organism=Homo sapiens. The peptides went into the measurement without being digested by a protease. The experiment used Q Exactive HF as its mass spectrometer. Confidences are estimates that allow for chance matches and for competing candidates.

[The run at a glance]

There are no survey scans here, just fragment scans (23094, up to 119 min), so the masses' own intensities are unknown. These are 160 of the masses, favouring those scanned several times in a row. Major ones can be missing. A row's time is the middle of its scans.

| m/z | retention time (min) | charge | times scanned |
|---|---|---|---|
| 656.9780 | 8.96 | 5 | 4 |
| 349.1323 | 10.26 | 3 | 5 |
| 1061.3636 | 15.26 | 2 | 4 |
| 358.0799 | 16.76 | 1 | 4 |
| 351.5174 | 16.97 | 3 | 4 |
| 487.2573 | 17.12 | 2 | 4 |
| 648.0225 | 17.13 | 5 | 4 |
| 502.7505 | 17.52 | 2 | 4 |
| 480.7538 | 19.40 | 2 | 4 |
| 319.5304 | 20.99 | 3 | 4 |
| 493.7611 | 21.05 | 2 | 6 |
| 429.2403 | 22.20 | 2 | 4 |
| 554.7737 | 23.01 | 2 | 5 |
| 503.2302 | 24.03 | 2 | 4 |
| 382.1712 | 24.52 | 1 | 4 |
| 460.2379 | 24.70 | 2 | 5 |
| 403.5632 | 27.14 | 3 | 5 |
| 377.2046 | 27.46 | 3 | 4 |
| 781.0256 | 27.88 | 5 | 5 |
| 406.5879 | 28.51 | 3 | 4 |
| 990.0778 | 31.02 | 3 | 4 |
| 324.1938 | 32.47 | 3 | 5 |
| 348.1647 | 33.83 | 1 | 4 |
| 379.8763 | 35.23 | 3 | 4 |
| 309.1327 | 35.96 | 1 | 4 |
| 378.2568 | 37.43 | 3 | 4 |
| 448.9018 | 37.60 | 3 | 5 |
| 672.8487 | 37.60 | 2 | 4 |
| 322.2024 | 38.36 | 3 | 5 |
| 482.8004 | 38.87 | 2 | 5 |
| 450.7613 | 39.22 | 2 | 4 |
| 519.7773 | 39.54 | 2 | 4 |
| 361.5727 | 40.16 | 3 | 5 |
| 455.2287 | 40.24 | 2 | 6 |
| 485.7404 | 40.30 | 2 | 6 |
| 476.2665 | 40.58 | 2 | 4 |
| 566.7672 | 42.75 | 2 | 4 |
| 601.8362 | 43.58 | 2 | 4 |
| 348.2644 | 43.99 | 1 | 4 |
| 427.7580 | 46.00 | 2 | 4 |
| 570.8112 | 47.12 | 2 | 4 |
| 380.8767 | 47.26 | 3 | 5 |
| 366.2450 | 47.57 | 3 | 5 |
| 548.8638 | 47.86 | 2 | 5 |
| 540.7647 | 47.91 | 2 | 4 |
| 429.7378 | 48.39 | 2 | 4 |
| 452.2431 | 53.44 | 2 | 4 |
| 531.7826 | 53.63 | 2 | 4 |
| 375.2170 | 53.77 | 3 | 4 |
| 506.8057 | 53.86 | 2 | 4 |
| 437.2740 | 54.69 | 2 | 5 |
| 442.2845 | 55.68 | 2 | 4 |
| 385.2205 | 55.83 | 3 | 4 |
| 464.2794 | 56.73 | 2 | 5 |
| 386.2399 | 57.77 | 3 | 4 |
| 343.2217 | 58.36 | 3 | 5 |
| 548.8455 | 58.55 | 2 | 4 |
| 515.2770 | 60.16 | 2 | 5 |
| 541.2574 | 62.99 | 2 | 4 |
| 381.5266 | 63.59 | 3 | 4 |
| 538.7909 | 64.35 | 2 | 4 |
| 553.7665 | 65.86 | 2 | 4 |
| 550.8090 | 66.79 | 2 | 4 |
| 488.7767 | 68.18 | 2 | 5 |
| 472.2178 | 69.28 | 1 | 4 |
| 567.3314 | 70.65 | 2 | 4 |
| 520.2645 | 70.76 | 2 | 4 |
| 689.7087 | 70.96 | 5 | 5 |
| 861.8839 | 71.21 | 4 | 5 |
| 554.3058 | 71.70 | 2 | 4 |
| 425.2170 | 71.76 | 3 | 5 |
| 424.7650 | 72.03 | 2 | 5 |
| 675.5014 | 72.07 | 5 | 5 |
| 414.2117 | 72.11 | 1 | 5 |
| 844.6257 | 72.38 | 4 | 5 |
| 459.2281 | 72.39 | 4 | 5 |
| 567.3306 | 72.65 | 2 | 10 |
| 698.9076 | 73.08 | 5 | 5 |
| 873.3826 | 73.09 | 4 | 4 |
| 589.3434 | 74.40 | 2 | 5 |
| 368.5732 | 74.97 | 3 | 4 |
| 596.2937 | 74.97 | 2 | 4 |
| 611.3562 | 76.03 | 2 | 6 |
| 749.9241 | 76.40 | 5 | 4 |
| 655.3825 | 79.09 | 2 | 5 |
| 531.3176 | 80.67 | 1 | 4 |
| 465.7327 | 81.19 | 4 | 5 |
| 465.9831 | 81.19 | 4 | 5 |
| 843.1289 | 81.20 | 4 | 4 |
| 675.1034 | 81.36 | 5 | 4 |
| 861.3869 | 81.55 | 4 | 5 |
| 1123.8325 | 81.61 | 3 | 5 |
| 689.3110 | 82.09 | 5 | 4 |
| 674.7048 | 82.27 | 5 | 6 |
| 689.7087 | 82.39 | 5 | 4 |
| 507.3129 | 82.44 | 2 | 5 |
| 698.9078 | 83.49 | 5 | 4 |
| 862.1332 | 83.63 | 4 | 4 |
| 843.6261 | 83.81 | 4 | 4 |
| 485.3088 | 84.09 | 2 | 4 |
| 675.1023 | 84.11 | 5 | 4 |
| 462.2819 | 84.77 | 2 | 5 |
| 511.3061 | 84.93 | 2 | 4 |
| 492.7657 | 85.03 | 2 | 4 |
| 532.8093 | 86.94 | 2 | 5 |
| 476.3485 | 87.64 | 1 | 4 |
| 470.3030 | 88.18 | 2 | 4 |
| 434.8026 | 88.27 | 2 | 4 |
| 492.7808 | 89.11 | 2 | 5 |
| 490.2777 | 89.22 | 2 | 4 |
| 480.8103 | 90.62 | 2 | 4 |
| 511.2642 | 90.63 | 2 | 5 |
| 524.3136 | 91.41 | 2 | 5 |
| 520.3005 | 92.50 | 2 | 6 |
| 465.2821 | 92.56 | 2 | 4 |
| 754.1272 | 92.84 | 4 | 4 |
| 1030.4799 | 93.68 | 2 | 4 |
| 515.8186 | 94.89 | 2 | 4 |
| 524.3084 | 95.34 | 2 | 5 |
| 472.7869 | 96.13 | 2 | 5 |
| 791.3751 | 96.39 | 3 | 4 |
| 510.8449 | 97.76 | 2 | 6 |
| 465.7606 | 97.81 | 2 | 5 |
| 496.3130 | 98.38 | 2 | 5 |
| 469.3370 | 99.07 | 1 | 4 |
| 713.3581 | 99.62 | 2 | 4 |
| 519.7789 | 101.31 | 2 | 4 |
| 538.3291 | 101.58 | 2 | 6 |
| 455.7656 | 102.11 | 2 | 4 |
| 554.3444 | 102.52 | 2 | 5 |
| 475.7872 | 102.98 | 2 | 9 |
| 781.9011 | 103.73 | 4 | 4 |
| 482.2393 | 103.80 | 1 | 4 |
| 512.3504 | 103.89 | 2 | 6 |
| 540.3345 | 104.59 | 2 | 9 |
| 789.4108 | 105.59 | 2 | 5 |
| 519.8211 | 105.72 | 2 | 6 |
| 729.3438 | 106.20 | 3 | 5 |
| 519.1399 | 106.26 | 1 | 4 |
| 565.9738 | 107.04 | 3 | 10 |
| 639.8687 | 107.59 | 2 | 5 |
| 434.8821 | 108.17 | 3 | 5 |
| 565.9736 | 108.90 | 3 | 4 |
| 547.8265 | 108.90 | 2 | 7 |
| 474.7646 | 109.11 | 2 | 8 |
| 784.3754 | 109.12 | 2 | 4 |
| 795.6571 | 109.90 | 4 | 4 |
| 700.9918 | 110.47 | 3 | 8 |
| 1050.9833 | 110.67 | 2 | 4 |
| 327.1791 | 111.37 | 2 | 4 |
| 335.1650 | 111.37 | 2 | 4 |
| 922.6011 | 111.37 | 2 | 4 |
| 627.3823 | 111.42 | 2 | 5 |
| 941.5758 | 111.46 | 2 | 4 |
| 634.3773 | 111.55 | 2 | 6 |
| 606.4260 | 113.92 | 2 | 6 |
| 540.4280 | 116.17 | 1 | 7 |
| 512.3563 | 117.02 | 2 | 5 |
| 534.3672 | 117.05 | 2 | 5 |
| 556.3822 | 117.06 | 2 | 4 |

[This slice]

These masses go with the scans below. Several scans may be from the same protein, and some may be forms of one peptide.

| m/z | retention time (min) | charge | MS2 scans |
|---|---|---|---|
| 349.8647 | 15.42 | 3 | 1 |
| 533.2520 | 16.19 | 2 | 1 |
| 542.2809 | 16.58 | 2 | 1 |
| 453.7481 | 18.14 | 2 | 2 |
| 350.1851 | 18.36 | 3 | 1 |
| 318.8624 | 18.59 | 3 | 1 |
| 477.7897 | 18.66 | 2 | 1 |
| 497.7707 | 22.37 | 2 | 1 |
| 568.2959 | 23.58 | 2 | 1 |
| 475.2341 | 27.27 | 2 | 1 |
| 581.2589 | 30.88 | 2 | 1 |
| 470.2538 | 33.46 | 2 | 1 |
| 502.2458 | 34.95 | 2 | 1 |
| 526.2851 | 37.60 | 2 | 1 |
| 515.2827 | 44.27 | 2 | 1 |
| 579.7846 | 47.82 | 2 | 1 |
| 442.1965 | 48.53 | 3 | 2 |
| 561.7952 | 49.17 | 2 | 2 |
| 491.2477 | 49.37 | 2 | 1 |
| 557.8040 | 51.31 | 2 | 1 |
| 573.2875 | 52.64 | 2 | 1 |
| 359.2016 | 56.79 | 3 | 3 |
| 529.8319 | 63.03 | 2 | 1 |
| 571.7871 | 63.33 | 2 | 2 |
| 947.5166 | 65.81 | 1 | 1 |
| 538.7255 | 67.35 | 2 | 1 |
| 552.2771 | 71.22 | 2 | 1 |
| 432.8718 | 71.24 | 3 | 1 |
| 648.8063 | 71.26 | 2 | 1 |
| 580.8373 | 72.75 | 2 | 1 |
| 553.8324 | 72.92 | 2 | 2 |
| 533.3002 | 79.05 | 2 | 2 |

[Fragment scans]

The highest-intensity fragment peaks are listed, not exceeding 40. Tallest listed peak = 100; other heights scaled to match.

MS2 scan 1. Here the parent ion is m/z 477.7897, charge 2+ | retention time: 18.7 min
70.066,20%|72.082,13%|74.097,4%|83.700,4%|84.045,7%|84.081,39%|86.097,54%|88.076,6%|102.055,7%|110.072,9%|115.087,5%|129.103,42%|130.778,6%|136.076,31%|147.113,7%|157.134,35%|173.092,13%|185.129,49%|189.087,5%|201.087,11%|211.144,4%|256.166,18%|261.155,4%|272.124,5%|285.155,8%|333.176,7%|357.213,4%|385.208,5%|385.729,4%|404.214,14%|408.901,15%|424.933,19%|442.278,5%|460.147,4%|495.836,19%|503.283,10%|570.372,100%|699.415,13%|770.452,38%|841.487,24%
Best match: LAAEPVRAK (confident)
Protein: UBX domain-containing protein 6 (UBXN6, Q9BZV1)
Peak assignments: immonium P at 70.066 | immonium V at 72.082 | immonium E-H2O at 84.045 | immonium K-NH3 at 84.081 | immonium L/I at 86.097 | immonium E at 102.055 | y1-H2O at 129.103 | y1 at 147.113 | a2 at 157.134 | internal-AE-CO at 173.092 | b2 at 185.129 | internal-AE at 201.087 | b3 at 256.166 | internal-AAE at 272.124 | a4 at 357.213 | b4 at 385.208 | y7++ at 385.729 | y5 at 570.372 | y6 at 699.415 | y7 at 770.452 | y8 at 841.487

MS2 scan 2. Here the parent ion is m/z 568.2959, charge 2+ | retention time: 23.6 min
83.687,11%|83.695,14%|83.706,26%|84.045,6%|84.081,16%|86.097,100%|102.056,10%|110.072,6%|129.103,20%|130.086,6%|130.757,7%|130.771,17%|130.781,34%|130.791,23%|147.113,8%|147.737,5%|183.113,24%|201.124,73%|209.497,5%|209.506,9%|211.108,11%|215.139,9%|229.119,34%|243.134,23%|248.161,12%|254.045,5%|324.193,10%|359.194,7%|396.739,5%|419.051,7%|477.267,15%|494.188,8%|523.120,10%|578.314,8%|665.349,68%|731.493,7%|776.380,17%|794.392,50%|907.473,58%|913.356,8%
Best match: EVLESTTQTK (confident)
Protein: Spectrin beta chain, non-erythrocytic 1 (SPTBN1, Q01082)
Peak assignments: immonium E-H2O at 84.045 | immonium K-NH3 at 84.081 | immonium L/I at 86.097 | a1 at 102.056 | y1-H2O at 129.103 | y1-NH3 at 130.086 | y1 at 147.113 | a2 at 201.124 | b2-H2O at 211.108 | internal-LE-CO at 215.139 | b2 at 229.119 | internal-LE at 243.134 | y2 at 248.161 | b3-H2O at 324.193 | y3-NH3 at 359.194 | y4 at 477.267 | y5 at 578.314 | y6 at 665.349 | y7-H2O at 776.380 | y7 at 794.392 | y8 at 907.473

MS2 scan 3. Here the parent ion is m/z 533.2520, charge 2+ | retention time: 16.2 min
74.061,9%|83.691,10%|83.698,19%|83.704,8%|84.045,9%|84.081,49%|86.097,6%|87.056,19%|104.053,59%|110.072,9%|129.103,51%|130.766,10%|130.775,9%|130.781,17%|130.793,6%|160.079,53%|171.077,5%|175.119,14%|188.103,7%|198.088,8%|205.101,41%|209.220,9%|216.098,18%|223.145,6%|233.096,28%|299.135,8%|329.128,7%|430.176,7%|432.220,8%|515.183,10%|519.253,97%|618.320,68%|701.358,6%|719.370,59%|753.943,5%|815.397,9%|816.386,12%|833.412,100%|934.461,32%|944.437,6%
Best match: MTNTVSQER (confident)
Protein: AT-rich interactive domain-containing protein 4A (ARID4A, P29374)
Peak assignments: immonium T at 74.061 | immonium E-H2O at 84.045 | immonium N at 87.056 | immonium M at 104.053 | y1 at 175.119 | internal-TN-CO at 188.103 | internal-TN-H2O at 198.088 | a2 at 205.101 | internal-TN at 216.098 | b2 at 233.096 | b3-H2O at 329.128 | b4-H2O at 430.176 | y3 at 432.220 | y4 at 519.253 | y5 at 618.320 | y6-H2O at 701.358 | y6 at 719.370 | y7-H2O at 815.397 | y7-NH3 at 816.386 | y7 at 833.412 | y8 at 934.461

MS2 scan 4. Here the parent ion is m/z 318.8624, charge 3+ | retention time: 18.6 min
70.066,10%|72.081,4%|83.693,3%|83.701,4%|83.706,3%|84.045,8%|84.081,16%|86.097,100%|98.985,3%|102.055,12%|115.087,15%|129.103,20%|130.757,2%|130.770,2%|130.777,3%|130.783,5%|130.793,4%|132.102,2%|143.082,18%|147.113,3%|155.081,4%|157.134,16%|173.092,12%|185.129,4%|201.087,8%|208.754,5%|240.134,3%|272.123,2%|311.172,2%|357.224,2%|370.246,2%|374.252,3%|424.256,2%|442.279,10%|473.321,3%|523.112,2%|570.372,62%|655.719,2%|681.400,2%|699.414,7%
The same neutral mass as scan 1, in a different charge state and at about the same time. The peaks in common include scan 1's b2, y1, y5 and y6.
Best match: LAAEPVRAK (confident)
Protein: UBX domain-containing protein 6 (UBXN6, Q9BZV1)
Peak assignments: immonium P at 70.066 | immonium V at 72.081 | immonium E-H2O at 84.045 | immonium K-NH3 at 84.081 | immonium L/I at 86.097 | immonium E at 102.055 | internal-AA-CO at 115.087 | y1-H2O at 129.103 | internal-AA at 143.082 | y1 at 147.113 | a2 at 157.134 | internal-AE-CO at 173.092 | b2 at 185.129 | internal-AE at 201.087 | internal-AAE at 272.123 | y3-NH3 at 357.224 | y3 at 374.252 | y4 at 473.321 | y5 at 570.372 | y6-H2O at 681.400 | y6 at 699.414

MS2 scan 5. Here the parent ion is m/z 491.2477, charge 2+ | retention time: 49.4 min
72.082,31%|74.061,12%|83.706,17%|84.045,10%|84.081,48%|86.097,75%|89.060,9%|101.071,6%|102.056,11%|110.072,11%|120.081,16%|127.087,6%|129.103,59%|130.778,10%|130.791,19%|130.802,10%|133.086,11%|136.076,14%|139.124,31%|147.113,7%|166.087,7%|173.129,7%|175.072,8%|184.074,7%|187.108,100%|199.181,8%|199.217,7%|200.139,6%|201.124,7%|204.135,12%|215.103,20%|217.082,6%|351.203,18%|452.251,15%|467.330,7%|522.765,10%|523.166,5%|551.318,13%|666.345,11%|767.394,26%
Best match: DVTDVTFGK (confident)
Protein: DNA helicase B (HELB, Q8NG08)
Peak assignments: immonium V at 72.082 | immonium T at 74.061 | immonium K-NH3 at 84.081 | immonium F at 120.081 | y1-H2O at 129.103 | y1 at 147.113 | a2 at 187.108 | y2 at 204.135 | b2 at 215.103 | y3 at 351.203 | y4 at 452.251 | y5 at 551.318 | y6 at 666.345 | y7 at 767.394

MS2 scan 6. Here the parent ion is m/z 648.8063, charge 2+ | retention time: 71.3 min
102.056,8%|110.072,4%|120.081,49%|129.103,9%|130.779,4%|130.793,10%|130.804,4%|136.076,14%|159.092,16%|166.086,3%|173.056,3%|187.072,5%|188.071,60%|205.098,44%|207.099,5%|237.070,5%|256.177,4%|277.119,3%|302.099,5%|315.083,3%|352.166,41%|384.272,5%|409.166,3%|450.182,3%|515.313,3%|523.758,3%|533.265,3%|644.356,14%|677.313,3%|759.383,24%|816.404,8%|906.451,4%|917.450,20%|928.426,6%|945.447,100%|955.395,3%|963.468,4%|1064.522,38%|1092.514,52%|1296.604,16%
Best match: RVKMEDGEFW (confident)
Protein: Calpain-1 catalytic subunit (CAPN1, P07384)
Peak assignments: immonium E at 102.056 | immonium F at 120.081 | immonium W at 159.092 | internal-DG at 173.056 | internal-GE at 187.072 | y1 at 205.098 | b2 at 256.177 | internal-EF at 277.119 | internal-EDG at 302.099 | y2 at 352.166 | b3 at 384.272 | b4 at 515.313 | b5 at 644.356 | b6 at 759.383 | b7 at 816.404 | a8 at 917.450 | b8-NH3 at 928.426 | b8 at 945.447 | a9 at 1064.522 | b9 at 1092.514 | precursor at 1296.604

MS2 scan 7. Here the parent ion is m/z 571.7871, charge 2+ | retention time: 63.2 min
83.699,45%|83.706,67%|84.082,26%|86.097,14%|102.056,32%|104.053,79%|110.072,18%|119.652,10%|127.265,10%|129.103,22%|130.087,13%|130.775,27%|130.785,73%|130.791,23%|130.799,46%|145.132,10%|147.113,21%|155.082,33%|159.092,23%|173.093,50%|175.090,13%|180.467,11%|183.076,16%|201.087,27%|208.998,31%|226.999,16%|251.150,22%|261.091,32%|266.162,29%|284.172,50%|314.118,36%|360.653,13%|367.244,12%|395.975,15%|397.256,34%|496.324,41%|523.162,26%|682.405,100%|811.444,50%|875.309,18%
Best match: EAMEWVIHK (confident)
Protein: PRELI domain containing protein 3B (PRELID3B, Q9Y3B1)
Peak assignments: immonium K-NH3 at 84.082 | immonium L/I at 86.097 | a1 at 102.056 | immonium M at 104.053 | immonium H at 110.072 | y1-H2O at 129.103 | y1-NH3 at 130.087 | y1 at 147.113 | immonium W at 159.092 | a2 at 173.093 | b2-H2O at 183.076 | b2 at 201.087 | internal-IH at 251.150 | internal-ME at 261.091 | y2-H2O at 266.162 | y2 at 284.172 | b3-H2O at 314.118 | y3 at 397.256 | y4 at 496.324 | y5 at 682.405 | y6 at 811.444

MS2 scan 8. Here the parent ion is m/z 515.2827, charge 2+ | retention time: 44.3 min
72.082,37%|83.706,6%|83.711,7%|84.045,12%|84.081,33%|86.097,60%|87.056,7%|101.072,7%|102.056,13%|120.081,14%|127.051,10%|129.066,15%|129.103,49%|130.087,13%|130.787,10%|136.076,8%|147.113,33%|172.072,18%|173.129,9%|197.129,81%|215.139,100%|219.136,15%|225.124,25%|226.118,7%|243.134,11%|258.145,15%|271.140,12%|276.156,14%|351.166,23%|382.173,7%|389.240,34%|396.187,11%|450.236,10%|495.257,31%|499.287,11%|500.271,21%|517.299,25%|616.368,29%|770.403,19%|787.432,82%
Best match: EIGNVQLEK (confident)
Protein: Kinectin (KTN1, Q86UP2)
Peak assignments: immonium V at 72.082 | immonium E-H2O at 84.045 | immonium K-NH3 at 84.081 | immonium L/I at 86.097 | immonium N at 87.056 | immonium Q at 101.072 | a1 at 102.056 | y1-H2O at 129.103 | y1-NH3 at 130.087 | y1 at 147.113 | internal-GN at 172.072 | a2 at 215.139 | b2-H2O at 225.124 | b2 at 243.134 | y2-H2O at 258.145 | internal-GNV at 271.140 | y2 at 276.156 | y3 at 389.240 | b4-H2O at 396.187 | b5-H2O at 495.257 | y4-H2O at 499.287 | y4-NH3 at 500.271 | y4 at 517.299 | y5 at 616.368 | y7-NH3 at 770.403 | y7 at 787.432

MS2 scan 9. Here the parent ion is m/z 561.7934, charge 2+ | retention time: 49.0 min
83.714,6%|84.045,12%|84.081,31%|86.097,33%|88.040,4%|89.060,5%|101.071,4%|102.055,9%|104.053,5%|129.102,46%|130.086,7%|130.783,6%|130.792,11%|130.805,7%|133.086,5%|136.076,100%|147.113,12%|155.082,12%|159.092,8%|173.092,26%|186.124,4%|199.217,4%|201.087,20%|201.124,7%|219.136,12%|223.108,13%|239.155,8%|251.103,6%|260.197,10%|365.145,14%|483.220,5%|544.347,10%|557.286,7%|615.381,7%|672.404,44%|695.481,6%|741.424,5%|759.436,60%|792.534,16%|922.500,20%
Best match: EAYSGANGILK (confident)
Protein: 3-hydroxyisobutyrate dehydrogenase, mitochondrial (HIBADH, P31937)
Peak assignments: immonium E-H2O at 84.045 | immonium K-NH3 at 84.081 | immonium L/I at 86.097 | a1 at 102.055 | y1-H2O at 129.102 | y1-NH3 at 130.086 | immonium Y at 136.076 | y1 at 147.113 | a2 at 173.092 | b2 at 201.087 | internal-YS-CO at 223.108 | internal-YS at 251.103 | y2 at 260.197 | y5 at 544.347 | y6 at 615.381 | y7 at 672.404 | y8-H2O at 741.424 | y8 at 759.436 | y9 at 922.500

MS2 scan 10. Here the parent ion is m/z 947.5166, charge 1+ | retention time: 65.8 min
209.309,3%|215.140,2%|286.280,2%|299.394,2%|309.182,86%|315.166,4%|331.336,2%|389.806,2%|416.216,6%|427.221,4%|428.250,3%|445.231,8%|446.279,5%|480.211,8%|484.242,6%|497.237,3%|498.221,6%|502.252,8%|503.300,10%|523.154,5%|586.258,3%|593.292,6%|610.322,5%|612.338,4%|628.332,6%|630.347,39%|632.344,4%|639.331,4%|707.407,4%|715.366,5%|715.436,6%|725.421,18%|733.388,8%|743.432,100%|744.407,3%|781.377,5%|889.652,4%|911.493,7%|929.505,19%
Best match: ITTEGKLW (confident)
Protein: Protein RCC2 (RCC2, Q9P258)
Peak assignments: b2 at 215.140 | internal-EGK at 315.166 | internal-TEGK at 416.216 | b4-H2O at 427.221 | internal-EGKL at 428.250 | b4 at 445.231 | y3 at 446.279 | b5-H2O at 484.242 | b5 at 502.252 | y4 at 503.300 | b6-H2O at 612.338 | b6 at 630.347 | y5 at 632.344 | a7 at 715.436 | b7-H2O at 725.421 | y6 at 733.388 | b7 at 743.432 | precursor-H2O at 929.505

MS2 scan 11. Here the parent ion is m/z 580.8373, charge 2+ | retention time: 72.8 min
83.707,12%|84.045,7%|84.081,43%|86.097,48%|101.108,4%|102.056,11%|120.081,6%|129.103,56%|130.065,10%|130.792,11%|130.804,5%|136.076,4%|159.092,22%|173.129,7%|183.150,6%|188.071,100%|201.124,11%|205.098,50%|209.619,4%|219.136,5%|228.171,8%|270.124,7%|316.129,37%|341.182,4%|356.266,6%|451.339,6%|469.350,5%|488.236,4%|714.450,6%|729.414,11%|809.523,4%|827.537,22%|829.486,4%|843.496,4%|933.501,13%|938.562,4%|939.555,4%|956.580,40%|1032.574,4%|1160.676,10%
Best match: KVKIGTSLEW (confident)
Protein: Tyrosine-protein phosphatase non-receptor type 22 (PTPN22, Q9Y2R2)
Peak assignments: immonium E-H2O at 84.045 | immonium K-NH3 at 84.081 | immonium L/I at 86.097 | a1 at 101.108 | immonium E at 102.056 | immonium W at 159.092 | internal-SL-CO at 173.129 | internal-SL at 201.124 | y1 at 205.098 | b2 at 228.171 | y2-H2O at 316.129 | b3 at 356.266 | b4-H2O at 451.339 | b4 at 469.350 | b7 at 714.450 | b8-H2O at 809.523 | b8 at 827.537 | y8 at 933.501 | b9-H2O at 938.562 | b9-NH3 at 939.555 | b9 at 956.580 | y9 at 1032.574 | precursor at 1160.676

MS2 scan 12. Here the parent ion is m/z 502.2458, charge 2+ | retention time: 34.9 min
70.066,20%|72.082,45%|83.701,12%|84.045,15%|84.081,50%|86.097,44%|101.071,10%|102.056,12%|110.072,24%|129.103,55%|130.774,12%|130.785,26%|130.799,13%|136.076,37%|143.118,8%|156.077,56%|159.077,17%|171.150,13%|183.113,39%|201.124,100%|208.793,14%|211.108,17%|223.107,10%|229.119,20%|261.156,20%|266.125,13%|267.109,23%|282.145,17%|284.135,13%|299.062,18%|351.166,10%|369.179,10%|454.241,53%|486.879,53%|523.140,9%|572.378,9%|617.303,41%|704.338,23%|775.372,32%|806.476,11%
Best match: EVASYGLQH (confident)
Protein: Constitutive coactivator of peroxisome proliferator-activated receptor gamma (FAM120B, Q96EK7)
Peak assignments: immonium V at 72.082 | immonium E-H2O at 84.045 | immonium L/I at 86.097 | immonium Q at 101.071 | a1 at 102.056 | immonium H at 110.072 | immonium Y at 136.076 | y1 at 156.077 | internal-AS at 159.077 | a2 at 201.124 | b2-H2O at 211.108 | b2 at 229.119 | y2-H2O at 266.125 | y2-NH3 at 267.109 | b3-H2O at 282.145 | y2 at 284.135 | b4-H2O at 369.179 | y4 at 454.241 | y5 at 617.303 | y6 at 704.338 | y7 at 775.372

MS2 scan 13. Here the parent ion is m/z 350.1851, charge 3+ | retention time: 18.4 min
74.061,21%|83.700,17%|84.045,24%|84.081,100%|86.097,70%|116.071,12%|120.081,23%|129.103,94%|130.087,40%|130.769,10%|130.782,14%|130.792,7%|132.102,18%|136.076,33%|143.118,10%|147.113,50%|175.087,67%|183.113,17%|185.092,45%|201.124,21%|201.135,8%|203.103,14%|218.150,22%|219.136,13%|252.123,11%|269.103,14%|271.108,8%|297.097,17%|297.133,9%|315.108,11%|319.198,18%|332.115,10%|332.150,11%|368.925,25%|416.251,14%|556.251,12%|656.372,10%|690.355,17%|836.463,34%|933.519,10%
Best match: DPYRTPTAK (confident)
Protein: Mitochondrial import inner membrane translocase subunit Tim22 (TIMM22, Q9Y584)
Peak assignments: y1++ at 74.061 | immonium K-NH3 at 84.081 | y1-H2O at 129.103 | y1-NH3 at 130.087 | immonium Y at 136.076 | y1 at 147.113 | a2 at 185.092 | y2-NH3 at 201.124 | y2 at 218.150 | y3 at 319.198 | y4 at 416.251 | y6-NH3 at 656.372 | y7 at 836.463 | y8 at 933.519

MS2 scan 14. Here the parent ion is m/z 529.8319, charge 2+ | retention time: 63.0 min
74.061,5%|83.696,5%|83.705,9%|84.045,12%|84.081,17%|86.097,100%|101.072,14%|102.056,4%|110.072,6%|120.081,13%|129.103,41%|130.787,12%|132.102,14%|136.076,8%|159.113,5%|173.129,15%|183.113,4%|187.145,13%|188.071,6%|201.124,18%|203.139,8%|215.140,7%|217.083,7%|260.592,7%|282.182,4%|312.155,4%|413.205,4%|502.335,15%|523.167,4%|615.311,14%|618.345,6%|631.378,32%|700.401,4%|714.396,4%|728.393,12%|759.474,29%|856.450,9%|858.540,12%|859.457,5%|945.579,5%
Best match: ISVKELRTI (confident)
Protein: Calpain-1 catalytic subunit (CAPN1, P07384)
Peak assignments: immonium T at 74.061 | immonium E-H2O at 84.045 | immonium K-NH3 at 84.081 | immonium L/I at 86.097 | immonium E at 102.056 | y1 at 132.102 | a2 at 173.129 | b2-H2O at 183.113 | b2 at 201.124 | y2-H2O at 215.140 | b3-H2O at 282.182 | y4 at 502.335 | y5 at 631.378 | y6 at 759.474 | y7 at 858.540 | y8 at 945.579

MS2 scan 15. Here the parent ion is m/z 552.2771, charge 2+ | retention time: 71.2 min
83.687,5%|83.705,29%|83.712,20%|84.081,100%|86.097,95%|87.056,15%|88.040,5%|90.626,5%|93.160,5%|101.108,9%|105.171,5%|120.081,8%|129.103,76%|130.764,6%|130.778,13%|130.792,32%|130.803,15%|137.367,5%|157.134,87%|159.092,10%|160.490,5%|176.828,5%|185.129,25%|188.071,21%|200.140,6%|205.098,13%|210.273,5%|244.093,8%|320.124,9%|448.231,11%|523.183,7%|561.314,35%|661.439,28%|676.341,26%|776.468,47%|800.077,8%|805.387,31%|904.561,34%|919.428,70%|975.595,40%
Best match: ALNEDLRSW (confident)
Protein: HLA class I histocompatibility antigen, B alpha chain (HLA-B, P01889) (or a close relative)
Peak assignments: immonium L/I at 86.097 | immonium N at 87.056 | immonium D at 88.040 | a2 at 157.134 | immonium W at 159.092 | b2 at 185.129 | y1 at 205.098 | internal-NE at 244.093 | y3 at 448.231 | y4 at 561.314 | y5 at 676.341 | y6 at 805.387 | y7 at 919.428
Probable co-eluting peptide: KAKDLILRF (2+), giving b2 at 200.140 | y5 at 661.439 | y6 at 776.468 | y7 at 904.561 | y8 at 975.595

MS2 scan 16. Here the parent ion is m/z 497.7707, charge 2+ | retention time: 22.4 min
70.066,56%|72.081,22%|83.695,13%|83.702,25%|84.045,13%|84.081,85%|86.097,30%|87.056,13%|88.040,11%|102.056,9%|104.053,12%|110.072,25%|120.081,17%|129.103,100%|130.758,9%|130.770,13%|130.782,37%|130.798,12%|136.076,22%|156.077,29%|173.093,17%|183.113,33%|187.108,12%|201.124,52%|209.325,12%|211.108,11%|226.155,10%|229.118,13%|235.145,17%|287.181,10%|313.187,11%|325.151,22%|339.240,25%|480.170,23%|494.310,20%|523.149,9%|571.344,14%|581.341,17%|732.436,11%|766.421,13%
Best match: EVNASPLKH (confident)
Protein: Mitofusin-2 (MFN2, O95140)
Peak assignments: immonium P at 70.066 | immonium V at 72.081 | immonium E-H2O at 84.045 | immonium K-NH3 at 84.081 | immonium L/I at 86.097 | immonium N at 87.056 | a1 at 102.056 | immonium H at 110.072 | y1 at 156.077 | a2 at 201.124 | b2-H2O at 211.108 | b2 at 229.118 | b3-H2O at 325.151 | internal-PLK at 339.240 | y4 at 494.310 | y5 at 581.341 | y7 at 766.421

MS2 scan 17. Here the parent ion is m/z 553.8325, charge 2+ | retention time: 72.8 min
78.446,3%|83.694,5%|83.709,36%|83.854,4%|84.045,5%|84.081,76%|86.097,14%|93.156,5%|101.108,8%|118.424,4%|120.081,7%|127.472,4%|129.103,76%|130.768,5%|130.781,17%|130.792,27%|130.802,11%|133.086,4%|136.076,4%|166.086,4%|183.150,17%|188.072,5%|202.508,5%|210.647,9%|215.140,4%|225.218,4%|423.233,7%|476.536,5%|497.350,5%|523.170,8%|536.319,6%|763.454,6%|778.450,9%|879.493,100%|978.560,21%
Best match: KVTELLRTF (confident)
Protein: Syntaxin-binding protein 2 (STXBP2, Q15833)
Peak assignments: immonium E-H2O at 84.045 | immonium K-NH3 at 84.081 | immonium L/I at 86.097 | a1 at 101.108 | immonium F at 120.081 | y1 at 166.086 | y3 at 423.233 | y4 at 536.319 | y6 at 778.450 | y7 at 879.493 | y8 at 978.560

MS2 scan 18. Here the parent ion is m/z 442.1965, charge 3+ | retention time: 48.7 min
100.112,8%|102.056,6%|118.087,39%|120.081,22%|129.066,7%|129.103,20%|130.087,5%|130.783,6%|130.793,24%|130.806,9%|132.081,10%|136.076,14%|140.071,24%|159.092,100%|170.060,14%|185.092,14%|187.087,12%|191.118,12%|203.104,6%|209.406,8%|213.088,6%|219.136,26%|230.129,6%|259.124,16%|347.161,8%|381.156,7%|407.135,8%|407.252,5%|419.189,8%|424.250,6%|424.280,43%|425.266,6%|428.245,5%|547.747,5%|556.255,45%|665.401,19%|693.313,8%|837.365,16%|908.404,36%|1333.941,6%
Best match: ETWAGSHSMRY (confident)
Protein: HLA class I histocompatibility antigen, B alpha chain (HLA-B, P01889) (or a close relative)
Peak assignments: a1 at 102.056 | immonium Y at 136.076 | immonium W at 159.092 | a2 at 203.104 | b2-H2O at 213.088 | y5++ at 347.161 | y7++ at 419.189 | y9++ at 547.747 | y4 at 556.255 | y5 at 693.313 | y7 at 837.365 | y8 at 908.404

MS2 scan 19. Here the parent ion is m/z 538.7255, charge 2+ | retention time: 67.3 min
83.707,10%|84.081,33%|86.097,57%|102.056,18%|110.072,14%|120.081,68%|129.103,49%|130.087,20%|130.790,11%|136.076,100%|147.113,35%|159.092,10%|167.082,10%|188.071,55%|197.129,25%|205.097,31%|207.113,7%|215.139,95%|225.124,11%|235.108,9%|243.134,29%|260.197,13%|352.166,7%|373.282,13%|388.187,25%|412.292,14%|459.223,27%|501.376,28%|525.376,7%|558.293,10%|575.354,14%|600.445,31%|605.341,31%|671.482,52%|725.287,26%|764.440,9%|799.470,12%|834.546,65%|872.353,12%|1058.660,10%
Best match: HSAEGNEFW (probable)
Protein: Calpain-1 catalytic subunit (CAPN1, P07384)
Peak assignments: immonium E at 102.056 | immonium H at 110.072 | immonium F at 120.081 | immonium W at 159.092 | y1 at 205.097 | y2 at 352.166 | b7 at 725.287 | b8 at 872.353
Probable co-eluting peptide: ELYAVKILK (2+), giving y1 at 147.113 | b2 at 243.134 | y2 at 260.197 | y3 at 373.282 | y4 at 501.376 | y5 at 600.445 | y6 at 671.482 | y7 at 834.546

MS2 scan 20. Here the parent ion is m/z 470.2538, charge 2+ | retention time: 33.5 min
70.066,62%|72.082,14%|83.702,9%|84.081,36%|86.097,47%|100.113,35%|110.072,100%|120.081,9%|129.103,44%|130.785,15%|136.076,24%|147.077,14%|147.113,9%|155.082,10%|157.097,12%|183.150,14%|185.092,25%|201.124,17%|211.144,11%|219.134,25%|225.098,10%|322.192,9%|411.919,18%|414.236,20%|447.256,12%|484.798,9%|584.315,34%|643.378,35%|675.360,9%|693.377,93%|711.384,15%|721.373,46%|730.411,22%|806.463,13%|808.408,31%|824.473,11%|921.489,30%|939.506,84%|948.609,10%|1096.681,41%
Best match: DLRQAHSL (confident)
Protein: Microtubule organization protein AKNA (AKNA, Q7Z591)
Peak assignments: immonium L/I at 86.097 | immonium H at 110.072 | a2 at 201.124 | y2 at 219.134 | b5 at 584.315 | y6-H2O at 693.377 | y6 at 711.384 | b6 at 721.373 | y7-H2O at 806.463 | b7 at 808.408 | y7 at 824.473 | precursor at 939.506

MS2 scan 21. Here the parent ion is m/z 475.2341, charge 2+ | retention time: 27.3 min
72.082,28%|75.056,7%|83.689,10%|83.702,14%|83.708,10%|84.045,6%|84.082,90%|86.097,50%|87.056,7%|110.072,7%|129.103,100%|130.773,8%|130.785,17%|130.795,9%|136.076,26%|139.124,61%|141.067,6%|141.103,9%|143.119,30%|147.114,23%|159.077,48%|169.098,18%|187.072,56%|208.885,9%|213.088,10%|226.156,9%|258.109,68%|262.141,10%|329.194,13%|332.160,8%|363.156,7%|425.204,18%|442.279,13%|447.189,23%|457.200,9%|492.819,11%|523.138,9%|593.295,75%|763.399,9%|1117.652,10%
Best match: DAAVPAYDK (confident)
Protein: Syntaxin-binding protein 2 (STXBP2, Q15833)
Peak assignments: immonium V at 72.082 | immonium K-NH3 at 84.082 | y1-H2O at 129.103 | immonium Y at 136.076 | y1 at 147.114 | a2 at 159.077 | b2 at 187.072 | b3 at 258.109 | y2 at 262.141 | internal-PAY at 332.160 | y3 at 425.204 | internal-PAYD at 447.189 | y5 at 593.295 | y7 at 763.399

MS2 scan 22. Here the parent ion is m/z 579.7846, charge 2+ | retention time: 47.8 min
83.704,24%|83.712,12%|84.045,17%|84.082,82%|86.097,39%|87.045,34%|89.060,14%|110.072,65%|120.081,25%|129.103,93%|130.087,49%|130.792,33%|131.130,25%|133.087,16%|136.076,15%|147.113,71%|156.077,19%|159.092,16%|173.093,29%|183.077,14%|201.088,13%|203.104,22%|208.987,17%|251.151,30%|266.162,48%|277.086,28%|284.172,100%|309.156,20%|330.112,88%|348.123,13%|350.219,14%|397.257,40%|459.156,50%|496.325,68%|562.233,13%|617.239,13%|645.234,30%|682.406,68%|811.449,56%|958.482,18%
Relative to scan 7, this peptide measures about 15.99 Da heavier. The peaks in common include scan 7's b2, y1, y2, y3, y4, y5 and y6.
Best match: EAM[+15.9949]EWVIHK (confident)
Protein: PRELI domain containing protein 3B (PRELID3B, Q9Y3B1)
Peak assignments: immonium E-H2O at 84.045 | immonium K-NH3 at 84.082 | immonium L/I at 86.097 | immonium H at 110.072 | y1-H2O at 129.103 | y1-NH3 at 130.087 | y1 at 147.113 | immonium W at 159.092 | a2 at 173.093 | b2-H2O at 183.077 | b2 at 201.088 | internal-IH at 251.151 | y2-H2O at 266.162 | internal-M[+15.9949]E at 277.086 | y2 at 284.172 | b3-H2O at 330.112 | b3 at 348.123 | internal-VIH at 350.219 | y3 at 397.257 | b4-H2O at 459.156 | y4 at 496.325 | internal-M[+15.9949]EWV at 562.233 | b5-H2O at 645.234 | y5 at 682.406 | y6 at 811.449 | y7 at 958.482

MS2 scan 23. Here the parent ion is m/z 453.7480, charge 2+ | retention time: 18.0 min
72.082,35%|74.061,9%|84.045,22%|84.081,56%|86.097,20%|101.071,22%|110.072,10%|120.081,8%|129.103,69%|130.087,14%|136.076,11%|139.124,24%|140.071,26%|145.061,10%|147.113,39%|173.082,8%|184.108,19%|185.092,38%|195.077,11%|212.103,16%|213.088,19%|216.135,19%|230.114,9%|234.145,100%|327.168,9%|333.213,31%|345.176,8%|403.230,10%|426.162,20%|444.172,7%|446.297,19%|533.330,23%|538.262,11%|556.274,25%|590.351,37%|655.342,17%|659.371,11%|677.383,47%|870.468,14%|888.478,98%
Best match: QTSGSLVSK (confident)
Protein: CDKN2A-interacting protein (CDKN2AIP, Q9NXV6)
Peak assignments: immonium V at 72.082 | immonium T at 74.061 | immonium Q-NH3 at 84.045 | immonium K-NH3 at 84.081 | immonium L/I at 86.097 | a1 at 101.071 | y1-H2O at 129.103 | y1-NH3 at 130.087 | internal-SG at 145.061 | y1 at 147.113 | b2-H2O at 212.103 | b2-NH3 at 213.088 | y2-H2O at 216.135 | b2 at 230.114 | y2 at 234.145 | y3 at 333.213 | internal-SGSL at 345.176 | b5-NH3 at 444.172 | y4 at 446.297 | y5 at 533.330 | b6-H2O at 556.274 | y6 at 590.351 | b7-H2O at 655.342 | y7-H2O at 659.371 | y7 at 677.383

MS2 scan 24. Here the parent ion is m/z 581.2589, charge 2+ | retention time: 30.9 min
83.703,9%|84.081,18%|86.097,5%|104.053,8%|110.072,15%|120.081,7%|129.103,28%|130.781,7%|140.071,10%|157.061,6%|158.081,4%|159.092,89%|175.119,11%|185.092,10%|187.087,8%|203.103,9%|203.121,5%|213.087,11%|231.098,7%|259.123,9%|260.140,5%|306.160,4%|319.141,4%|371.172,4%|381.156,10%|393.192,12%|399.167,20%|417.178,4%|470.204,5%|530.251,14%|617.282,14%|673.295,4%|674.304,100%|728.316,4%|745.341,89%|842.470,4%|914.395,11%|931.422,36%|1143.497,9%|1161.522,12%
Relative to scan 18, the neutral mass is about 163.06 Da lighter. Moved by the same mass: that scan's y4 to 393.192 (y3 here), y5 to 530.251 (y4 here), y7 to 674.304 (y6 here), y8 to 745.341 (y7 here).
Best match: ETWAGSHSMR (confident)
Protein: HLA class I histocompatibility antigen, B alpha chain (HLA-B, P01889) (or a close relative)
Peak assignments: immonium M at 104.053 | immonium H at 110.072 | immonium W at 159.092 | y1 at 175.119 | a2 at 203.103 | b2-H2O at 213.087 | b2 at 231.098 | y2 at 306.160 | y3 at 393.192 | b3-H2O at 399.167 | b3 at 417.178 | b4-H2O at 470.204 | y4 at 530.251 | y5 at 617.282 | y6 at 674.304 | y7-NH3 at 728.316 | y7 at 745.341 | y8-NH3 at 914.395 | y8 at 931.422

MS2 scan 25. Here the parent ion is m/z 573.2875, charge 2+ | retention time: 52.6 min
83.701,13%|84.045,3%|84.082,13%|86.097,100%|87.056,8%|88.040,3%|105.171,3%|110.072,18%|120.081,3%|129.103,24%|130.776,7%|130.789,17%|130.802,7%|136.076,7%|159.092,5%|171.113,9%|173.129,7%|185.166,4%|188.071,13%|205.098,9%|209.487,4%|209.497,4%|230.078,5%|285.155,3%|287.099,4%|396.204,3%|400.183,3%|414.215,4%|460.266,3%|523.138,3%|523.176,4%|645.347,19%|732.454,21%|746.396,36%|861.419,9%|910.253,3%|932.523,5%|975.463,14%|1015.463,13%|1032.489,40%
Best match: IGNDTANRVW (confident)
Protein: Arf-GAP with GTPase, ANK repeat and PH domain-containing protein 2 (AGAP2, Q99490)
Peak assignments: immonium L/I at 86.097 | immonium N at 87.056 | immonium D at 88.040 | immonium W at 159.092 | b2 at 171.113 | y1 at 205.098 | internal-ND at 230.078 | b3 at 285.155 | internal-GND at 287.099 | b4 at 400.183 | y3 at 460.266 | y5 at 645.347 | y6 at 746.396 | y7 at 861.419 | y8 at 975.463 | y9-NH3 at 1015.463 | y9 at 1032.489

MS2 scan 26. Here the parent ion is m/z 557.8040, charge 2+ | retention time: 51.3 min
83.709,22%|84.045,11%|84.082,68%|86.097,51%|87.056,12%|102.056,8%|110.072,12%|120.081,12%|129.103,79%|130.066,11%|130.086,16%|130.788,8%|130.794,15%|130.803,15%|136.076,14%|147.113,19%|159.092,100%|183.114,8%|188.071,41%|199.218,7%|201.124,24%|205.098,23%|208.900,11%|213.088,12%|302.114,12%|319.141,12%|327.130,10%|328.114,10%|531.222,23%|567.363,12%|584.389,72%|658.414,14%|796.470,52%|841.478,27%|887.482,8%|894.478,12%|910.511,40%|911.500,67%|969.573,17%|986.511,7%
Best match: KTRVVPDNW (confident)
Protein: AT-rich interactive domain-containing protein 4A (ARID4A, P29374)
Peak assignments: immonium K-NH3 at 84.082 | immonium N at 87.056 | immonium W at 159.092 | y1 at 205.098 | y2-NH3 at 302.114 | y2 at 319.141 | internal-PDN at 327.130 | y4 at 531.222 | b5-NH3 at 567.363 | b5 at 584.389 | b7 at 796.470 | b8 at 910.511 | y8 at 986.511

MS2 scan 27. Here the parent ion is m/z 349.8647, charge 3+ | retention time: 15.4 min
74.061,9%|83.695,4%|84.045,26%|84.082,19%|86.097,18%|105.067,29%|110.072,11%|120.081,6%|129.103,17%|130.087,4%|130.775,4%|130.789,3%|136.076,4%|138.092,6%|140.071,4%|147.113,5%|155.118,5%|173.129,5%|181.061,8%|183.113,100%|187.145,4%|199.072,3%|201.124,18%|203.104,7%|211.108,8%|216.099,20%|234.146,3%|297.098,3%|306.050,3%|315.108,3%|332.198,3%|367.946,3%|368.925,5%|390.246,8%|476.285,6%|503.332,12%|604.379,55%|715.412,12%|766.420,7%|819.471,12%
Best match: EVSQTLRSK (confident)
Protein: Potassium channel subfamily K member 5 (KCNK5, O95279)
Peak assignments: y1++ at 74.061 | immonium E-H2O at 84.045 | immonium K-NH3 at 84.082 | immonium L/I at 86.097 | y1-H2O at 129.103 | y1-NH3 at 130.087 | y1 at 147.113 | a2 at 201.124 | b2-H2O at 211.108 | y2 at 234.146 | y3 at 390.246 | y4 at 503.332 | y5 at 604.379 | y6-NH3 at 715.412 | y7 at 819.471

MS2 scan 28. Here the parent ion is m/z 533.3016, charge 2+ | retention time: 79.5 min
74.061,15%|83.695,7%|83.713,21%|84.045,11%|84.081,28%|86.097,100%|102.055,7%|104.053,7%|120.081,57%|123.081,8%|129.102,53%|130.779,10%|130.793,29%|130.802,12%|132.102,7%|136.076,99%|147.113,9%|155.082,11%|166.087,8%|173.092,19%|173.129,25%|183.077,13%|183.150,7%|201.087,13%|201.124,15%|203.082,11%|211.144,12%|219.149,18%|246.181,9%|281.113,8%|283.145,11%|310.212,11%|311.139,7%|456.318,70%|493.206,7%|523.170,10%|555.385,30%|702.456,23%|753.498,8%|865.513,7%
Best match: EAYFVPLVK (confident)
Protein: Serine/threonine-protein phosphatase 2A 65 kDa regulatory subunit A beta isoform (PPP2R1B, P30154)
Peak assignments: immonium E-H2O at 84.045 | immonium K-NH3 at 84.081 | immonium L/I at 86.097 | a1 at 102.055 | immonium F at 120.081 | y1-H2O at 129.102 | immonium Y at 136.076 | y1 at 147.113 | a2 at 173.092 | b2-H2O at 183.077 | internal-PL-CO at 183.150 | b2 at 201.087 | internal-PL at 211.144 | y2 at 246.181 | internal-YF-CO at 283.145 | internal-VPL at 310.212 | internal-YF at 311.139 | y4 at 456.318 | b4-H2O at 493.206 | y5 at 555.385 | y6 at 702.456 | y7 at 865.513

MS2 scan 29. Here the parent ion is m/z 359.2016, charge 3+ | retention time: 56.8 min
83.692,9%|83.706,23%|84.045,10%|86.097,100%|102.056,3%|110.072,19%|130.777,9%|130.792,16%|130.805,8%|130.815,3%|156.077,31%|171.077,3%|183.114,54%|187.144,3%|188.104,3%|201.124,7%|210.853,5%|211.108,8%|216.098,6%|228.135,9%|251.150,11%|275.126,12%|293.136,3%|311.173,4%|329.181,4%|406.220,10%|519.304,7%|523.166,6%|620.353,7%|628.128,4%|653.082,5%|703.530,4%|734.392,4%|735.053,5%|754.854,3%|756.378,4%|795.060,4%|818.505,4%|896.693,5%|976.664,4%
Best match: EVLNTLIHH (confident)
Protein: F-box/WD repeat-containing protein 11 (FBXW11, Q9UKB1)
Peak assignments: immonium E-H2O at 84.045 | immonium L/I at 86.097 | a1 at 102.056 | immonium H at 110.072 | y1 at 156.077 | internal-NT-CO at 188.104 | a2 at 201.124 | b2-H2O at 211.108 | internal-NT at 216.098 | internal-LN at 228.135 | internal-IH at 251.150 | y2-H2O at 275.126 | y2 at 293.136 | internal-LNT-H2O at 311.173 | internal-LNT at 329.181 | y3 at 406.220 | y4 at 519.304 | y5 at 620.353 | y6 at 734.392

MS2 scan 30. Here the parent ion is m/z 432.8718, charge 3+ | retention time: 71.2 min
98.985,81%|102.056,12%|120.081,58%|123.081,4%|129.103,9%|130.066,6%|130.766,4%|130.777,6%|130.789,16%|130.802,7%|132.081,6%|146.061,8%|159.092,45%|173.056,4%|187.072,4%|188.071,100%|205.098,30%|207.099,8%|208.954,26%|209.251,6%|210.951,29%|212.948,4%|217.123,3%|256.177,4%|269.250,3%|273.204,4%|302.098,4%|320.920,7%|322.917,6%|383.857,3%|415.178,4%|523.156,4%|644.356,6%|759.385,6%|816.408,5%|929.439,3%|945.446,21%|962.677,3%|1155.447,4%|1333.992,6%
The same neutral mass as scan 6, in a different charge state and at about the same time. The peaks in common include scan 6's b2, b5, b6, b7, b8 and y1.
Best match: RVKMEDGEFW (confident)
Protein: Calpain-1 catalytic subunit (CAPN1, P07384)
Peak assignments: immonium E at 102.056 | immonium F at 120.081 | immonium W at 159.092 | y1 at 205.098 | b2 at 256.177 | internal-EDG at 302.098 | b5 at 644.356 | b6 at 759.385 | b7 at 816.408 | b8 at 945.446

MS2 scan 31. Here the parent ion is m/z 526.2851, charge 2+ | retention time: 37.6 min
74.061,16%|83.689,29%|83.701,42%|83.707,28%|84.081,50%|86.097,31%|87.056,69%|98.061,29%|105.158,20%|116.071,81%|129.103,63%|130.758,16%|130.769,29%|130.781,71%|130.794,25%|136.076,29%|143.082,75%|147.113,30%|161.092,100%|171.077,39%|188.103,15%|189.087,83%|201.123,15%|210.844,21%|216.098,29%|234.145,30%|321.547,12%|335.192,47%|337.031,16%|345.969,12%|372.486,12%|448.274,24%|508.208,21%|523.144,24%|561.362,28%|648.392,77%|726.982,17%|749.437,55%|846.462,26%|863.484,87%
Best match: STNTSLLTSK (confident)
Protein: CDKN2A-interacting protein (CDKN2AIP, Q9NXV6)
Peak assignments: immonium T at 74.061 | immonium K-NH3 at 84.081 | immonium L/I at 86.097 | immonium N at 87.056 | y1-H2O at 129.103 | y1 at 147.113 | a2 at 161.092 | b2-H2O at 171.077 | internal-TN-CO at 188.103 | b2 at 189.087 | internal-SL at 201.123 | internal-TN at 216.098 | y2 at 234.145 | y3 at 335.192 | y4 at 448.274 | y5 at 561.362 | y6 at 648.392 | y7 at 749.437 | y8-NH3 at 846.462 | y8 at 863.484

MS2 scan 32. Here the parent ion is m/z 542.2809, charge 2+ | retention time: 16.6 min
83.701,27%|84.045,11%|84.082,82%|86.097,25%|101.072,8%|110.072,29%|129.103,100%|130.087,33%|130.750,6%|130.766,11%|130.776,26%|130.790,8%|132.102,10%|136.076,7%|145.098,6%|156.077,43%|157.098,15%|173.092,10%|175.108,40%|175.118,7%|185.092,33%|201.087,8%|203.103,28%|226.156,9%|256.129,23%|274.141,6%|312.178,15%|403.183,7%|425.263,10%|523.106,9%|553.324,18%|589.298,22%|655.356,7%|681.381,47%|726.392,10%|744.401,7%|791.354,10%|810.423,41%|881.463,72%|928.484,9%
Best match: TTAEQQLRH (confident)
Protein: Nuclear receptor coactivator 1 (NCOA1, Q15788)
Peak assignments: immonium E-H2O at 84.045 | immonium L/I at 86.097 | immonium Q at 101.072 | immonium H at 110.072 | internal-TA-CO at 145.098 | y1 at 156.077 | internal-TA at 173.092 | a2 at 175.108 | b2-H2O at 185.092 | internal-AE at 201.087 | b2 at 203.103 | b3-H2O at 256.129 | b3 at 274.141 | y2 at 312.178 | b4 at 403.183 | y3 at 425.263 | y4 at 553.324 | y5 at 681.381 | y6 at 810.423 | y7 at 881.463 | b8 at 928.484

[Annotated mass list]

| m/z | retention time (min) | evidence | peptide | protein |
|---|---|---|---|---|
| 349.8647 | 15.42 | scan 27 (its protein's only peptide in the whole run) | EVSQTLRSK | KCNK5 (rests on one peptide) |
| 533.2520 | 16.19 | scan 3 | MTNTVSQER | ARID4A |
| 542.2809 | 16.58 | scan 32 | TTAEQQLRH | NCOA1 |
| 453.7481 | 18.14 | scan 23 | QTSGSLVSK | CDKN2AIP |
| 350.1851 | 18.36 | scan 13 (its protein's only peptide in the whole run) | DPYRTPTAK | TIMM22 (rests on one peptide) |
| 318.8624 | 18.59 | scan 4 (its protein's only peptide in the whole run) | LAAEPVRAK | UBXN6 (rests on one peptide) |
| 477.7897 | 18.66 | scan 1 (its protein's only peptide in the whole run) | LAAEPVRAK | UBXN6 (rests on one peptide) |
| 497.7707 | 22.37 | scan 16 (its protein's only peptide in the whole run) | EVNASPLKH | MFN2 (rests on one peptide) |
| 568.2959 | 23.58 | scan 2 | EVLESTTQTK | SPTBN1 |
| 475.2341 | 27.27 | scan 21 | DAAVPAYDK | STXBP2 |
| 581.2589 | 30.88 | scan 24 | ETWAGSHSMR | HLA-B (or a close relative) |
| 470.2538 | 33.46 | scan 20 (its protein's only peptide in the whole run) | DLRQAHSL | AKNA (rests on one peptide) |
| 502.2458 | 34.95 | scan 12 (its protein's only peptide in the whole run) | EVASYGLQH | FAM120B (rests on one peptide) |
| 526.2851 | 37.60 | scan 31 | STNTSLLTSK | CDKN2AIP |
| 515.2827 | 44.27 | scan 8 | EIGNVQLEK | KTN1 |
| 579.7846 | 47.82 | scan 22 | EAM[+15.9949]EWVIHK | PRELID3B |
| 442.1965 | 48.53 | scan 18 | ETWAGSHSMRY | HLA-B (or a close relative) |
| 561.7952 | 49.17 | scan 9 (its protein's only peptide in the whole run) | EAYSGANGILK | HIBADH (rests on one peptide) |
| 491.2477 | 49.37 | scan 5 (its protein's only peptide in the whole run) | DVTDVTFGK | HELB (rests on one peptide) |
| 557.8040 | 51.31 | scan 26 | KTRVVPDNW | ARID4A |
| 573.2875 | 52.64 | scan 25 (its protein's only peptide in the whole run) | IGNDTANRVW | AGAP2 (rests on one peptide) |
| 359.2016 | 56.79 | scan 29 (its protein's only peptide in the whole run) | EVLNTLIHH | FBXW11 (rests on one peptide) |
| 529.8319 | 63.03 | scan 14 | ISVKELRTI | CAPN1 |
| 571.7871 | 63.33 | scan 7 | EAMEWVIHK | PRELID3B |
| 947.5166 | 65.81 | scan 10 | ITTEGKLW | RCC2 |
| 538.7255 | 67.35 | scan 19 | HSAEGNEFW | CAPN1 |
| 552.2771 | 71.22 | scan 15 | ALNEDLRSW | HLA-B (or a close relative) |
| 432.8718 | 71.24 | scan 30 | RVKMEDGEFW | CAPN1 |
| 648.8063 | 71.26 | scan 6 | RVKMEDGEFW | CAPN1 |
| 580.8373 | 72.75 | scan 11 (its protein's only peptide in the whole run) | KVKIGTSLEW | PTPN22 (rests on one peptide) |
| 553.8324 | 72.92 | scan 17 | KVTELLRTF | STXBP2 |
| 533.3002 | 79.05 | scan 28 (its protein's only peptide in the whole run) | EAYFVPLVK | PPP2R1B (rests on one peptide) |

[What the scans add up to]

- Scans 3 and 26: 2 peptides of AT-rich interactive domain-containing protein 4A (ARID4A, P29374). These scans cover residues 256-264 and 877-885 of its 1257 residues.
- Scans 6, 14, 19 and 30: 3 peptides of Calpain-1 catalytic subunit (CAPN1, P07384). These scans cover residues 179-187, 326-335 and 561-569 of its 714 residues.
- Scans 15, 18 and 24: 3 peptides of HLA class I histocompatibility antigen, B alpha chain (HLA-B, P01889). These scans cover residues 21-31 and 149-157 of its 362 residues. Each could also come from a close relative.
- Scans 17 and 21: 2 peptides of Syntaxin-binding protein 2 (STXBP2, Q15833). These scans cover residues 302-310 and 395-403 of its 593 residues.
- Scans 23 and 31: 2 peptides of CDKN2A-interacting protein (CDKN2AIP, Q9NXV6). These scans cover residues 352-361 and 378-386 of its 580 residues.